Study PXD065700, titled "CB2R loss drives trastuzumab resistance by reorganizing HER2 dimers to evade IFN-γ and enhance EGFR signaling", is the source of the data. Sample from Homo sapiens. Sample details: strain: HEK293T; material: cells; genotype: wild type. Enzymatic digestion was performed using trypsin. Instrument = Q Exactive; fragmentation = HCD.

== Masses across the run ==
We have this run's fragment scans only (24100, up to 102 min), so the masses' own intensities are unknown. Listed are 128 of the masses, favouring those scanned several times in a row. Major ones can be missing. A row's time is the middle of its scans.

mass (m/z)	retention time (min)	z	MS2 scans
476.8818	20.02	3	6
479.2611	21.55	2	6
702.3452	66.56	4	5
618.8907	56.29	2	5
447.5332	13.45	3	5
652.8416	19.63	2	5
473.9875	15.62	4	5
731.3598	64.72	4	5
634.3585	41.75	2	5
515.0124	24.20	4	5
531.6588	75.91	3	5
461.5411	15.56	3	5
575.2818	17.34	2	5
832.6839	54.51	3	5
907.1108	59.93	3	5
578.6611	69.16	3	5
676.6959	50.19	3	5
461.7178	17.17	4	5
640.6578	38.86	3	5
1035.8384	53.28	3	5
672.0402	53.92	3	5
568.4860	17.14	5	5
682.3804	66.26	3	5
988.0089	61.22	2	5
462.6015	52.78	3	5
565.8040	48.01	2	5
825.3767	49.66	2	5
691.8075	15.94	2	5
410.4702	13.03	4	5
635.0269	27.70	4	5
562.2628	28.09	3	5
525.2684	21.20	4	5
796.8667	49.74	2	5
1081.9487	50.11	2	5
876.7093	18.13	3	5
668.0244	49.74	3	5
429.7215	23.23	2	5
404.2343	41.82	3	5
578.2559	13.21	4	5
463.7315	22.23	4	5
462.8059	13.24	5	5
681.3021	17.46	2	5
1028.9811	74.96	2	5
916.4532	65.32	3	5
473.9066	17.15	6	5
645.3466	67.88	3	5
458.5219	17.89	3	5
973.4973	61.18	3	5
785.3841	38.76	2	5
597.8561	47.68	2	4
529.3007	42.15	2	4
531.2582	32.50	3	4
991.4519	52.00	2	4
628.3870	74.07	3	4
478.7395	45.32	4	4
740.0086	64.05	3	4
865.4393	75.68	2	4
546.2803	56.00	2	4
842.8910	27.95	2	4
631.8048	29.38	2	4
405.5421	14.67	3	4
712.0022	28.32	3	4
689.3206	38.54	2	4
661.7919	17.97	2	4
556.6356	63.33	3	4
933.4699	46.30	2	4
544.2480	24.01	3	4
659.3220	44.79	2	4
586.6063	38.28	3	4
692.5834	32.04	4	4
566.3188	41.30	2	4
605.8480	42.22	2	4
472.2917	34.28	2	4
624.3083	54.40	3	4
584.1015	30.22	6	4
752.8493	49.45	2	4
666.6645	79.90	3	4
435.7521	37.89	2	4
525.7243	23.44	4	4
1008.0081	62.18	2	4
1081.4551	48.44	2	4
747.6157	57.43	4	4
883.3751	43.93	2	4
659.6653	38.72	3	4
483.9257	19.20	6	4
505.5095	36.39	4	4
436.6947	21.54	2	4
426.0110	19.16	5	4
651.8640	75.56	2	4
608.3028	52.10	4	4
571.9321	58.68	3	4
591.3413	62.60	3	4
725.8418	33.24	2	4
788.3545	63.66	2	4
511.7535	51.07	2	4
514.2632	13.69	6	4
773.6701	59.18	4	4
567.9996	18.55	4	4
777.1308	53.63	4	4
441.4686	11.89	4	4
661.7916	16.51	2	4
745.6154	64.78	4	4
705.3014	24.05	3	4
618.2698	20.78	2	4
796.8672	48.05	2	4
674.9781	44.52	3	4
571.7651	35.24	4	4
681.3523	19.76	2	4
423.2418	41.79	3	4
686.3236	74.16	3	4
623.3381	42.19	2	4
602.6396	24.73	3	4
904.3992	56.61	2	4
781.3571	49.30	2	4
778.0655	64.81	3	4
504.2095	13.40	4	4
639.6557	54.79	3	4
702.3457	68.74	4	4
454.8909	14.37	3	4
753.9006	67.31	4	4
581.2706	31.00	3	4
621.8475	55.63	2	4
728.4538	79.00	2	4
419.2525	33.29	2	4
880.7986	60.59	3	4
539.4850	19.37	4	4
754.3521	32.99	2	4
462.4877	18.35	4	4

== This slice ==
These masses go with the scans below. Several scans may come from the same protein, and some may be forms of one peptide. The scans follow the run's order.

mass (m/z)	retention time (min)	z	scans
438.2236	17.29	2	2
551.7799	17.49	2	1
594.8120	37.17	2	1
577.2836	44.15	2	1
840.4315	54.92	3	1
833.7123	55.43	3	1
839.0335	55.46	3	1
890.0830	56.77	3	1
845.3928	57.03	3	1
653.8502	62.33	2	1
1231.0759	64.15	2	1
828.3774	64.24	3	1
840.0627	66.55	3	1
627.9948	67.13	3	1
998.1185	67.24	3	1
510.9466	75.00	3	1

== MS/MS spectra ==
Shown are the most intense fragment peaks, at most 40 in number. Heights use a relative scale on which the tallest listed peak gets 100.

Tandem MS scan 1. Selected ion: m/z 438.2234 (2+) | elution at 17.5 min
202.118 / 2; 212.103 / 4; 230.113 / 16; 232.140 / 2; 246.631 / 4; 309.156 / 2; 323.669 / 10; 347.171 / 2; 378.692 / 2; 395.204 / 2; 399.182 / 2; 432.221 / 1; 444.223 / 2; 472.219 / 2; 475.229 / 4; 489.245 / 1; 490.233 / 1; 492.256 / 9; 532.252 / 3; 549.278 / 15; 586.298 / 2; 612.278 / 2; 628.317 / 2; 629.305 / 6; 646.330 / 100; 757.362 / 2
Best match: TQPGPGYR (very high, 99%)
Protein: Protein TFG (TFG, Q92734)
Peak labels:
- a2, 202.118
- b2-H2O, 212.103
- b2, 230.113
- y4 2+, 246.631
- b3-H2O, 309.156
- y6 2+, 323.669
- y3, 395.204
- internal-PGPGY, 472.219
- y4-NH3, 475.229
- y4, 492.256
- y5-NH3, 532.252
- y5, 549.278
- y6-NH3, 629.305
- y6, 646.330
- y7-NH3, 757.362

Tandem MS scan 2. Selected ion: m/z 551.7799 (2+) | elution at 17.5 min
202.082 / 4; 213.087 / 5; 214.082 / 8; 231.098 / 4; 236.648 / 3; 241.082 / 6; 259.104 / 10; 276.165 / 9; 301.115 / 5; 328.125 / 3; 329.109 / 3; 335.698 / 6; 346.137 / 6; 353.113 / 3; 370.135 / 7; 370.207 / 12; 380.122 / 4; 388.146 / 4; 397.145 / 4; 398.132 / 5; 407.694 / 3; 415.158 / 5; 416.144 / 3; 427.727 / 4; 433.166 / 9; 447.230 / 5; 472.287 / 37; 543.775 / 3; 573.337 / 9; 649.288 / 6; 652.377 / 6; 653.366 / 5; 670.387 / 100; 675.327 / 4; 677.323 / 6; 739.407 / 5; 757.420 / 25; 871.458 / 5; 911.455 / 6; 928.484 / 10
Best match: SSGNSPTPVSR[+14.0157] (high, 85%)
Protein: BAG family molecular chaperone regulator 4 (BAG4, O95429)
Peak labels:
- internal-NS, 202.082
- b3-H2O, 214.082
- internal-SGN, 259.104
- y2, 276.165
- b4-H2O, 328.125
- b4-NH3, 329.109
- y6 2+, 335.698
- b4, 346.137
- y7-H2O 2+, 370.207
- b5-H2O, 415.158
- b5-NH3, 416.144
- y8-NH3 2+, 427.727
- b5, 433.166
- y4, 472.287
- y5, 573.337
- y6-H2O, 652.377
- y6-NH3, 653.366
- y6, 670.387
- y7-H2O, 739.407
- y7, 757.420
- y8, 871.458
- y9-NH3, 911.455
- y9, 928.484

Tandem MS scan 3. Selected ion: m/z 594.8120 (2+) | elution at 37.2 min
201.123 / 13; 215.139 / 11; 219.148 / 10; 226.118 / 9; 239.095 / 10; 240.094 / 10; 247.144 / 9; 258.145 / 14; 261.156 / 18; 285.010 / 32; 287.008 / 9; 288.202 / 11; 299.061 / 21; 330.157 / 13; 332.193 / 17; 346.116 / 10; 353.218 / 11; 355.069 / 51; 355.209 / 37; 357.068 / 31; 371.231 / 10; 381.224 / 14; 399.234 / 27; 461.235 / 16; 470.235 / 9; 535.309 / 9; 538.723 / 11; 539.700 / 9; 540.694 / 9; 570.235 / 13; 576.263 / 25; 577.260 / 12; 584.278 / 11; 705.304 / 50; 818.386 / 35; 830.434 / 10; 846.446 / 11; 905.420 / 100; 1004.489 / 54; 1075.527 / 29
Best match: IAVSIEDEANK (very high, 99%)
Protein: Constitutive coactivator of PPAR-gamma-like protein 1 (FAM120A, Q9NZB2)
Peak labels:
- internal-SI, 201.123
- internal-AVS, 258.145
- y2, 261.156
- y3, 332.193
- b4-H2O, 353.218
- b4, 371.231
- y4, 461.235
- y5, 576.263
- y6, 705.304
- y7, 818.386
- y8, 905.420
- y9, 1004.489
- y10, 1075.527

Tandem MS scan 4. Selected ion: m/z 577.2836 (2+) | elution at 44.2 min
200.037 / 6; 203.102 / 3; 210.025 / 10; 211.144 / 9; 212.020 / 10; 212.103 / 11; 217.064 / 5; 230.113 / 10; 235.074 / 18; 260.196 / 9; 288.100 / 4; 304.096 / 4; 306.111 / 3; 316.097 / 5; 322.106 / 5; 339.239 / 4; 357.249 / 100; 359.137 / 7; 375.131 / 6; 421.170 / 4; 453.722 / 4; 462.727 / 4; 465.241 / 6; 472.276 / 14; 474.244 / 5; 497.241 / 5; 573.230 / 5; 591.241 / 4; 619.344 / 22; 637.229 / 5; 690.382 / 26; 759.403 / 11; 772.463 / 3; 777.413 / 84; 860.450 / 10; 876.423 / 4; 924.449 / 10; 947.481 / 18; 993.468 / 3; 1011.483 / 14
Best match: AASM[+15.9949]SAFDPLK (very high, 99%)
Protein: Protein TFG (TFG, Q92734)
Peak labels:
- internal-PL, 211.144
- b3-H2O, 212.103
- internal-SM[+15.9949]-H2O, 217.064
- b3, 230.113
- internal-SM[+15.9949], 235.074
- y2, 260.196
- internal-ASM[+15.9949]-H2O, 288.100
- internal-SM[+15.9949]S-H2O, 304.096
- internal-ASM[+15.9949], 306.111
- internal-SM[+15.9949]S, 322.106
- y3-H2O, 339.239
- y3, 357.249
- b4-H2O, 359.137
- internal-SAFD, 421.170
- y8-H2O 2+, 453.722
- y8 2+, 462.727
- y4, 472.276
- y9-H2O 2+, 497.241
- y5, 619.344
- y6, 690.382
- y7-H2O, 759.403
- y7, 777.413
- y8-CH4SO, 860.450
- y8, 924.449
- y9-CH4SO, 947.481
- y9-H2O, 993.468
- y9, 1011.483

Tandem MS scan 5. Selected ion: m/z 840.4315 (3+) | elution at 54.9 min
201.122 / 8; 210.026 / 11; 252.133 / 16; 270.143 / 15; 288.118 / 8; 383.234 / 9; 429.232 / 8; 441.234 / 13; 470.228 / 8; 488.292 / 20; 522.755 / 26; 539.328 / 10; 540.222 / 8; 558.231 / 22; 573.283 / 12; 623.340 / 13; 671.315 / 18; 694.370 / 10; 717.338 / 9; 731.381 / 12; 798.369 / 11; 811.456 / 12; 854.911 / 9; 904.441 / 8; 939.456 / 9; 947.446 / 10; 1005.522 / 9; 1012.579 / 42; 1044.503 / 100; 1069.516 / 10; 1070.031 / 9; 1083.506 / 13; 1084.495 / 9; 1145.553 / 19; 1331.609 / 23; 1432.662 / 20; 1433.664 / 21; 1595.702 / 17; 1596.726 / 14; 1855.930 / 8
Best match: APTIETVVLYTGETPSEQDQGKR (very high, 99%)
Protein: Large ribosomal subunit protein bL32m (MRPL32, Q9BYC8)
Peak labels:
- internal-TV, 201.122
- b3-H2O, 252.133
- b3, 270.143
- internal-TGE, 288.118
- b4, 383.234
- internal-ETVV, 429.232
- internal-PTIE, 441.234
- y4, 488.292
- y9 2+, 522.755
- y10 2+, 573.283
- b7-H2O, 694.370
- y6, 731.381
- y14 2+, 798.369
- b8, 811.456
- y15 2+, 854.911
- y16 2+, 904.441
- y8, 947.446
- y9, 1044.503
- y10, 1145.553
- y12, 1331.609
- y13, 1432.662
- y13 isotope, 1433.664
- y14, 1595.702

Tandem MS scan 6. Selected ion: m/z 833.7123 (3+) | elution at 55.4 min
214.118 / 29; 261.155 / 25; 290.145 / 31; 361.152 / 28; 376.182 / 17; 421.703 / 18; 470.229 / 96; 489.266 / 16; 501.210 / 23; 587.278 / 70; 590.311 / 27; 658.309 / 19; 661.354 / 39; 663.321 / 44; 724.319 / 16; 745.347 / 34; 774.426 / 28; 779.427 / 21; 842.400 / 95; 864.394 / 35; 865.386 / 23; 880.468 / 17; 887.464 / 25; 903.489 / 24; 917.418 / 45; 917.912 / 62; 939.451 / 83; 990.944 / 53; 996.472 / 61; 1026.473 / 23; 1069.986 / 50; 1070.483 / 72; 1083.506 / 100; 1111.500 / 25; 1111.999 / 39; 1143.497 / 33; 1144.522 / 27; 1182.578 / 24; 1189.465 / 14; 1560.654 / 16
Best match: NVM[+15.9949]SAFGLTDDQVSGPPSAPAEDR, carrying a sodium ion in place of a proton (+21.982 Da) at an undetermined site (high, 90%)
Protein: Protein TFG (TFG, Q92734)
Peak labels:
- b2, 214.118
- y2, 290.145
- b3, 361.152
- y8 2+, 421.703
- y9 2+, 470.229
- b5-H2O, 501.210
- y5, 587.278
- y6, 658.309
- y14 2+, 724.319
- y7, 745.347
- y8, 842.400
- y18 2+, 917.418
- y18 2+ isotope, 917.912
- y9, 939.451
- y19 2+, 990.944
- y10, 996.472
- y20 2+, 1026.473
- y21 2+, 1069.986
- y21 2+ isotope, 1070.483
- y11, 1083.506
- y22-CH4SO 2+, 1111.500
- y22-CH4SO 2+ isotope, 1111.999
- y22 2+, 1143.497
- y12, 1182.578
- b11, 1189.465
- b15, 1560.654

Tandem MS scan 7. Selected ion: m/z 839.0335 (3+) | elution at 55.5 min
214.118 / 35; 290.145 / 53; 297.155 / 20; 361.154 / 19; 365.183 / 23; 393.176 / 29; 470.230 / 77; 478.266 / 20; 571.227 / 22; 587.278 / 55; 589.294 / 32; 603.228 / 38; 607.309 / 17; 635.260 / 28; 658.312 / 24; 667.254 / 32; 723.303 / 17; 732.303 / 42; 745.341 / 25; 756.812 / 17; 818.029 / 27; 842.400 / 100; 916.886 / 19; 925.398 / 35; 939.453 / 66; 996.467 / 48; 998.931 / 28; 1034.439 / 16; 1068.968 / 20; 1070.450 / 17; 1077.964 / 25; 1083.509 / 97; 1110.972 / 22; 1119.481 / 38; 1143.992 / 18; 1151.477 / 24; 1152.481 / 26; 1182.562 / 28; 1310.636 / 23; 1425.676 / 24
Compared with scan 6, this peptide measures about 15.96 Da heavier. The peaks in common include scan 6's y6, y7, y8, y9, y9 2+, y10, y11 and y12. Shifted by that mass, divided by the ion's charge: that scan's y18 2+ to 925.398, y19 2+ to 998.931, y20 2+ to 1034.439, y21 2+ to 1077.964, y22 2+ to 1151.477.
Best match: NVM[+15.9949]SAFGLTDDQVSGPPSAPAEDR, carrying a calcium ion in place of two protons (+37.947 Da) at an undetermined site (high, 90%)
Protein: Protein TFG (TFG, Q92734)
Peak labels:
- b2, 214.118
- y2, 290.145
- b3-CH4SO, 297.155
- b3, 361.154
- y9 2+, 470.230
- y5, 587.278
- y6, 658.312
- b7, 723.303
- y7, 745.341
- y8, 842.400
- y18-NH3 2+, 916.886
- y18 2+, 925.398
- y9, 939.453
- y10, 996.467
- y19 2+, 998.931
- y20 2+, 1034.439
- y21-H2O 2+, 1068.968
- y21 2+, 1077.964
- y11, 1083.509
- y22-CH4SO 2+, 1119.481
- y22 2+, 1151.477
- y12, 1182.562
- y13, 1310.636
- y14, 1425.676

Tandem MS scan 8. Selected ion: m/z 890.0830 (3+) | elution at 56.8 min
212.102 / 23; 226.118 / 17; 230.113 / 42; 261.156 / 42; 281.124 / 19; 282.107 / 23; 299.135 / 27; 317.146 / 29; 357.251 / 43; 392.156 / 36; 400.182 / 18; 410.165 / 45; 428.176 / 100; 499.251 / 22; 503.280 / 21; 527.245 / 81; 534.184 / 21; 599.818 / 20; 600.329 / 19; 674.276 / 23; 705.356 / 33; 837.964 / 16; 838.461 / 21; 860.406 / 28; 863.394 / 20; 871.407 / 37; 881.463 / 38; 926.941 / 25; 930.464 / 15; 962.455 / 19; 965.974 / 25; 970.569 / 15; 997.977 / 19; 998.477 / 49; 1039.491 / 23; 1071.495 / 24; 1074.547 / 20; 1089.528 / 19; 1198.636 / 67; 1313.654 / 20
Best match: [-17.0265]-QSTQVM[+15.9949]AASM[+15.9949]SAFDPLKNQDEINK (high, 90%)
Protein: Protein TFG (TFG, Q92734)
Peak labels:
- internal-TQ-H2O, 212.102
- internal-TQ, 230.113
- y2, 261.156
- b3-H2O, 282.107
- internal-STQ-H2O, 299.135
- internal-STQ, 317.146
- a4, 400.182
- b4-H2O, 410.165
- b4, 428.176
- a5, 499.251
- y4, 503.280
- b5, 527.245
- y10 2+, 599.818
- b6, 674.276
- y7, 860.406
- y16 2+, 926.941
- y17 2+, 962.455
- y18-CH4SO 2+, 965.974
- y18 2+, 997.977
- y19-CH4SO 2+, 1039.491
- y19 2+, 1071.495
- y10, 1198.636
- y11, 1313.654

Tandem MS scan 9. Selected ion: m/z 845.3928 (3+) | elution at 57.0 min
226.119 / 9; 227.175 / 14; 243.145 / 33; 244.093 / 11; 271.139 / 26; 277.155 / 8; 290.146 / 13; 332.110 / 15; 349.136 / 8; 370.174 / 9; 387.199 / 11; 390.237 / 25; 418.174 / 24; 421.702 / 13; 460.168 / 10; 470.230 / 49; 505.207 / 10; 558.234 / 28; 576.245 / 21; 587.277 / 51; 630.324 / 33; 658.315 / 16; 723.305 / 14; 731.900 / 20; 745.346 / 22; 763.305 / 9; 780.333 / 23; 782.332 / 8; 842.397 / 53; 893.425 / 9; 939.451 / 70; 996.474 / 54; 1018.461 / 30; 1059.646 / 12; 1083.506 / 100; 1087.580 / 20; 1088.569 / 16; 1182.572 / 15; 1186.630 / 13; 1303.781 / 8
Against scan 7, the neutral mass is about 19.08 Da heavier. The peaks in common include scan 7's y6, y7, y8, y9, y9 2+, y10, y11 and y12.
Best match: [+57.0215]-NVM[+15.9949]SAFGLTDDQVSGPPSAPAEDR (moderate, 75%)
Protein: Protein TFG (TFG, Q92734), if the peptide is right
Peak labels:
- a2, 243.145
- internal-DQ, 244.093
- b2, 271.139
- y2, 290.146
- internal-TDD, 332.110
- b3, 418.174
- y8 2+, 421.702
- internal-TDDQ, 460.168
- y9 2+, 470.230
- b4, 505.207
- b5-H2O, 558.234
- b5, 576.245
- y5, 587.277
- y6, 658.315
- b6, 723.305
- y7, 745.346
- b7-NH3, 763.305
- b7, 780.333
- y8, 842.397
- b8, 893.425
- y9, 939.451
- y10, 996.474
- y11, 1083.506
- y12, 1182.572

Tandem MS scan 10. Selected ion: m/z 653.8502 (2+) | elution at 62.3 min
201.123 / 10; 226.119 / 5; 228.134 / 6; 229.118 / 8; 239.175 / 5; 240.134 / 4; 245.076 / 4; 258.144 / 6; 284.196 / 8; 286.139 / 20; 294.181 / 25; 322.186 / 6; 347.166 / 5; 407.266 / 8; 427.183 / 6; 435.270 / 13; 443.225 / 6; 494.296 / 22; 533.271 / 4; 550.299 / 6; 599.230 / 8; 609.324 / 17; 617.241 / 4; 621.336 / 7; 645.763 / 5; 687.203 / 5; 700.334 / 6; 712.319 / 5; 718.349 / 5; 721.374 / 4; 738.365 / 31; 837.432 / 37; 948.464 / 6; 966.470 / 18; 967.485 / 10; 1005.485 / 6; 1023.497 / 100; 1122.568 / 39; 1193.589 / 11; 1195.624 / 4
Best match: LAVGEVEDSIFK (very high, 99%)
Protein: 5'-3' exoribonuclease 2 (XRN2, Q9H0D6)
Peak labels:
- internal-SI, 201.123
- internal-AVG, 228.134
- internal-EV, 229.118
- internal-ED, 245.076
- b3, 284.196
- internal-VGE, 286.139
- y2, 294.181
- y3, 407.266
- y4, 494.296
- y5, 609.324
- y6, 738.365
- y7, 837.432
- y8-H2O, 948.464
- y8, 966.470
- y9-H2O, 1005.485
- y9, 1023.497
- y10, 1122.568

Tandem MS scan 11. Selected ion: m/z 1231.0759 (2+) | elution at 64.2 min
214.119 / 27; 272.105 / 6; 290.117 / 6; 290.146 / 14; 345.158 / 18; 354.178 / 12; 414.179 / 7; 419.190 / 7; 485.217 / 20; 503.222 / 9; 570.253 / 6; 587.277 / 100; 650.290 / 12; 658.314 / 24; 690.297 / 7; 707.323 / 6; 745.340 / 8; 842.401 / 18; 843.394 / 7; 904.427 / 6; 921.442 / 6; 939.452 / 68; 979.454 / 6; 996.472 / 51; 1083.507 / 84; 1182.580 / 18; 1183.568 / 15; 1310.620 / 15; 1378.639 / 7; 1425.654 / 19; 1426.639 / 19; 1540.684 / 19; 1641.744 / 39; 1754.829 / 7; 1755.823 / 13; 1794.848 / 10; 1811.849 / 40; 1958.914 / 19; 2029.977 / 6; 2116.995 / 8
Against scan 6, this peptide measures about 37.98 Da lighter. Shared peaks include that scan's y5, y6, y7, y8, y9, y10, y11 and y12.
Best match: NVMSAFGLTDDQVSGPPSAPAEDR (very high, 99%)
Protein: Protein TFG (TFG, Q92734)
Peak labels:
- b2, 214.119
- internal-MSA-H2O, 272.105
- internal-MSA, 290.117
- y2, 290.146
- b3, 345.158
- b4-H2O, 414.179
- y3, 419.190
- b5-H2O, 485.217
- b5, 503.222
- y5-NH3, 570.253
- y5, 587.277
- b6, 650.290
- y6, 658.314
- b7-NH3, 690.297
- b7, 707.323
- y7, 745.340
- y8, 842.401
- b9-NH3, 904.427
- b9, 921.442
- y9, 939.452
- y10-NH3, 979.454
- y10, 996.472
- y11, 1083.507
- y12, 1182.580
- y13, 1310.620
- b13, 1378.639
- y14, 1425.654
- y15, 1540.684
- y16, 1641.744
- y17, 1754.829
- y17 isotope, 1755.823
- y18-NH3, 1794.848
- y18, 1811.849
- y19, 1958.914
- y20, 2029.977
- y21, 2116.995

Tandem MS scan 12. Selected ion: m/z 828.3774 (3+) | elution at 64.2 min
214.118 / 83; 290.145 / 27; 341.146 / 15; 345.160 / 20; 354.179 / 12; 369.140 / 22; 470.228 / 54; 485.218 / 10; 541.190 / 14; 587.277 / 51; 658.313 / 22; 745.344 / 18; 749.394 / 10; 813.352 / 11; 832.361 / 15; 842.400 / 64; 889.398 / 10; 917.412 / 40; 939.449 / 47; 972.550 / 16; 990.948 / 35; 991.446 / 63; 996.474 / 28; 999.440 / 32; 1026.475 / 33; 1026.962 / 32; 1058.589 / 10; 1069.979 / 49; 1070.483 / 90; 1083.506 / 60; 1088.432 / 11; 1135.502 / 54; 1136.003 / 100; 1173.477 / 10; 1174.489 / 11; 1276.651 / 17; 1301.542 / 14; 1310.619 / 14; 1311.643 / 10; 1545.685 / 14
Relative to scan 6, this peptide measures about 16.00 Da lighter. Shared peaks include scan 6's y9, y9 2+, y10, y11, y18 2+, y19 2+, y20 2+ and y21 2+. Shifted by that mass, divided by the ion's charge: scan 6's b11 to 1173.477, y22 2+ to 1135.502.
Best match: NVMSAFGLTDDQVSGPPSAPAEDR, carrying a sodium ion in place of a proton (+21.982 Da) at an undetermined site (high, 90%)
Protein: Protein TFG (TFG, Q92734)
Peak labels:
- b2, 214.118
- y2, 290.145
- b3, 345.160
- y9 2+, 470.228
- b5-H2O, 485.218
- y5, 587.277
- y6, 658.313
- y7, 745.344
- y16 2+, 832.361
- y8, 842.400
- y18 2+, 917.412
- y9, 939.449
- y19 2+, 990.948
- y19 2+ isotope, 991.446
- y10, 996.474
- y20 2+, 1026.475
- y21 2+, 1069.979
- y21 2+ isotope, 1070.483
- y11, 1083.506
- y22 2+, 1135.502
- y22 2+ isotope, 1136.003
- b11, 1173.477
- b11 isotope, 1174.489
- b12, 1301.542
- y13, 1310.619

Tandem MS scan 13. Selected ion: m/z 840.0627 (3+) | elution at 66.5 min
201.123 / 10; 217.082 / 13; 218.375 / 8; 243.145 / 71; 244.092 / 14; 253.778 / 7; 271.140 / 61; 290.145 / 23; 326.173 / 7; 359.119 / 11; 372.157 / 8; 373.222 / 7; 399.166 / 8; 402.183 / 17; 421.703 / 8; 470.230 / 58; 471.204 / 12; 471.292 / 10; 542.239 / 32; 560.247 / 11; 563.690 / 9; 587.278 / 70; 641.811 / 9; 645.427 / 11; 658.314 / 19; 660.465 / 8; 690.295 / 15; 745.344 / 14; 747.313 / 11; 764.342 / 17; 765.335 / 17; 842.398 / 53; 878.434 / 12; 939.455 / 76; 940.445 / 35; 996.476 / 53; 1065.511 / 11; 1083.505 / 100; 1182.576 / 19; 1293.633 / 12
Relative to scan 11, the neutral mass is about 57.03 Da heavier. Shared peaks include that scan's y5, y6, y7, y8, y9, y10, y11 and y12. Shifted by that mass: that scan's b2 to 271.140, b3 to 402.183, b5 to 560.247, b7 to 764.342.
Best match: [+57.0215]-NVMSAFGLTDDQVSGPPSAPAEDR (moderate, 70%)
Protein: Protein TFG (TFG, Q92734), if the peptide is right
Peak labels:
- internal-TD, 217.082
- a2, 243.145
- internal-DQ, 244.092
- b2, 271.140
- y2, 290.145
- internal-DDQ, 359.119
- b3, 402.183
- y8 2+, 421.703
- y9 2+, 470.230
- b4-H2O, 471.204
- b5-H2O, 542.239
- b5, 560.247
- y5, 587.278
- y6, 658.314
- b6-NH3, 690.295
- y7, 745.344
- b7-NH3, 747.313
- b7, 764.342
- y8, 842.398
- y9, 939.455
- y10, 996.476
- y11-H2O, 1065.511
- y11, 1083.505
- y12, 1182.576

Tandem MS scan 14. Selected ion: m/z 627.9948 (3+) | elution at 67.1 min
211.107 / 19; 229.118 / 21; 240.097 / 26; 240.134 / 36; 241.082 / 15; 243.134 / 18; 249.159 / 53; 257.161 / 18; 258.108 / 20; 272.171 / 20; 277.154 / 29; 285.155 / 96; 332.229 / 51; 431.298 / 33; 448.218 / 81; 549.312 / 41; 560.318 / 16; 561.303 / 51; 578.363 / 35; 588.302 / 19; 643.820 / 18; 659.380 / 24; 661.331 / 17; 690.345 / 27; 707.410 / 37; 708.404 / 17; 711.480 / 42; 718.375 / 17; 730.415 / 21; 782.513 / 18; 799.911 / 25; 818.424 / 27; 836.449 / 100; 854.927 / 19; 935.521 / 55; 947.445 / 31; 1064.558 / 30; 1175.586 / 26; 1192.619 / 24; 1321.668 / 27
Best match: [+57.0215]-VQYLEQEVEEFVGKK (moderate, 75%)
Protein: BAG family molecular chaperone regulator 4 (BAG4, O95429), if the peptide is right
Peak labels:
- internal-EV-H2O, 211.107
- internal-EV, 229.118
- internal-EQ-H2O, 240.097
- internal-LE, 243.134
- internal-YL-CO, 249.159
- a2, 257.161
- internal-EQ, 258.108
- internal-YL, 277.154
- b2, 285.155
- y3, 332.229
- y4, 431.298
- b3, 448.218
- b4, 561.303
- y5, 578.363
- y10-NH3 2+, 588.302
- y11 2+, 661.331
- b5, 690.345
- y6, 707.410
- y7, 836.449
- y14-NH3 2+, 854.927
- y8, 935.521
- b7, 947.445
- y9, 1064.558
- y10-NH3, 1175.586
- y10, 1192.619
- y11, 1321.668

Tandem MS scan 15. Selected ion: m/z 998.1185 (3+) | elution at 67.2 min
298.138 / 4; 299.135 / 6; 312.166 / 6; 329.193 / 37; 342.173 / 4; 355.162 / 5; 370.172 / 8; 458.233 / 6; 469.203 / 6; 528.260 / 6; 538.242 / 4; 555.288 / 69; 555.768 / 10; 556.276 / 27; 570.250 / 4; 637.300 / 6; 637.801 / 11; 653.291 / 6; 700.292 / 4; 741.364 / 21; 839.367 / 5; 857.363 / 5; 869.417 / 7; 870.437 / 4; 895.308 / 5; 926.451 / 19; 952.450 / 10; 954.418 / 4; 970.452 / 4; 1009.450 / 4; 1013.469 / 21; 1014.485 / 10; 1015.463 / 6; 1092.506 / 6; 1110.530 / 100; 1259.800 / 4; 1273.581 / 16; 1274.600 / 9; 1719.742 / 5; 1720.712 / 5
Best match: GGGPAETTWLGEGGGGDGYYPSGGAWPEPGR (high, 90%)
Protein: BAG family molecular chaperone regulator 4 (BAG4, O95429)
Peak labels:
- internal-PAE, 298.138
- internal-PSGG, 299.135
- y3-NH3, 312.166
- y3, 329.193
- internal-GPAE, 355.162
- internal-PSGGA, 370.172
- y4, 458.233
- b6, 469.203
- y5, 555.288
- y11 2+, 555.768
- b7, 570.250
- y12 2+, 637.300
- b8-H2O, 653.291
- y6, 741.364
- b9-H2O, 839.367
- b9, 857.363
- y8, 869.417
- y9, 926.451
- b10-H2O, 952.450
- b10, 970.452
- y10, 1013.469
- y11-H2O, 1092.506
- y11, 1110.530
- y12, 1273.581
- b19, 1719.742

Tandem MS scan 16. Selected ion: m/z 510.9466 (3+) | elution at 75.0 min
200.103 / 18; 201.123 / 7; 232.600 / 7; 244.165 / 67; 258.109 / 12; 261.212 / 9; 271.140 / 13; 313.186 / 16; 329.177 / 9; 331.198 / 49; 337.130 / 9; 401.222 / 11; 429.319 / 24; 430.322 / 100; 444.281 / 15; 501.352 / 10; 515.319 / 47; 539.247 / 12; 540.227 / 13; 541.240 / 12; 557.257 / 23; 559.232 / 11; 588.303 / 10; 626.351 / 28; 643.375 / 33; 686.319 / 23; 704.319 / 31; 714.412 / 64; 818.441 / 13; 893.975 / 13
Best match: QELDAFLAQALSPK (very high, 99%)
Protein: Constitutive coactivator of PPAR-gamma-like protein 1 (FAM120A, Q9NZB2)
Peak labels:
- internal-AQ, 200.103
- internal-LS, 201.123
- y2, 244.165
- b2, 258.109
- internal-AQA, 271.140
- y3-H2O, 313.186
- y3, 331.198
- y4, 444.281
- y5, 515.319
- b5-H2O, 539.247
- b5-NH3, 540.227
- b5, 557.257
- y6-NH3, 626.351
- y6, 643.375
- b6-H2O, 686.319
- b6, 704.319
- y7, 714.412

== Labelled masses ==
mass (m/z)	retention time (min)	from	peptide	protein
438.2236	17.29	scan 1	TQPGPGYR	TFG
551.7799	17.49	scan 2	SSGNSPTPVSR[+14.0157]	BAG4
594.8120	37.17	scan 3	IAVSIEDEANK	FAM120A
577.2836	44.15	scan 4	AASM[+15.9949]SAFDPLK	TFG
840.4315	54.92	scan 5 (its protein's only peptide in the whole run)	APTIETVVLYTGETPSEQDQGKR	MRPL32 (rests on one peptide)
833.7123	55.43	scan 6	NVM[+15.9949]SAFGLTDDQVSGPPSAPAEDR plus a sodium ion in place of a proton (+21.982 Da), site not determined	TFG
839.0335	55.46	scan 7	NVM[+15.9949]SAFGLTDDQVSGPPSAPAEDR with a calcium ion in place of two protons (+37.947 Da); the site is not settled	TFG
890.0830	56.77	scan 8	[-17.0265]-QSTQVM[+15.9949]AASM[+15.9949]SAFDPLKNQDEINK	TFG
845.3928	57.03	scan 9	[+57.0215]-NVM[+15.9949]SAFGLTDDQVSGPPSAPAEDR (uncertain)	TFG, if the peptide is right
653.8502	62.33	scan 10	LAVGEVEDSIFK	XRN2
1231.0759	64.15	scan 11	NVMSAFGLTDDQVSGPPSAPAEDR	TFG
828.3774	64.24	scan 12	NVMSAFGLTDDQVSGPPSAPAEDR, carrying a sodium ion in place of a proton (+21.982 Da) at an undetermined site	TFG
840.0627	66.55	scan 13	[+57.0215]-NVMSAFGLTDDQVSGPPSAPAEDR (uncertain)	TFG, if the peptide is right
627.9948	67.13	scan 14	[+57.0215]-VQYLEQEVEEFVGKK (uncertain)	BAG4, if the peptide is right
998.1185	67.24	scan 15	GGGPAETTWLGEGGGGDGYYPSGGAWPEPGR	BAG4
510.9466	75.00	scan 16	QELDAFLAQALSPK	FAM120A

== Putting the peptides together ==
- Scans 1, 4, 6, 7, 8, 11 and 12: 4 peptides of Protein TFG (TFG, Q92734). These scans cover residues 156-203 and 393-400 of its 400 residues. Scans 9 and 13 may belong here too.
- Scans 2 and 15: 2 peptides of BAG family molecular chaperone regulator 4 (BAG4, O95429). These scans cover residues 54-84 and 175-185 of its 457 residues. Scan 14 may belong here too.
- Scans 3 and 16: 2 peptides of Constitutive coactivator of PPAR-gamma-like protein 1 (FAM120A, Q9NZB2). These scans cover residues 583-593 and 734-747 of its 1118 residues.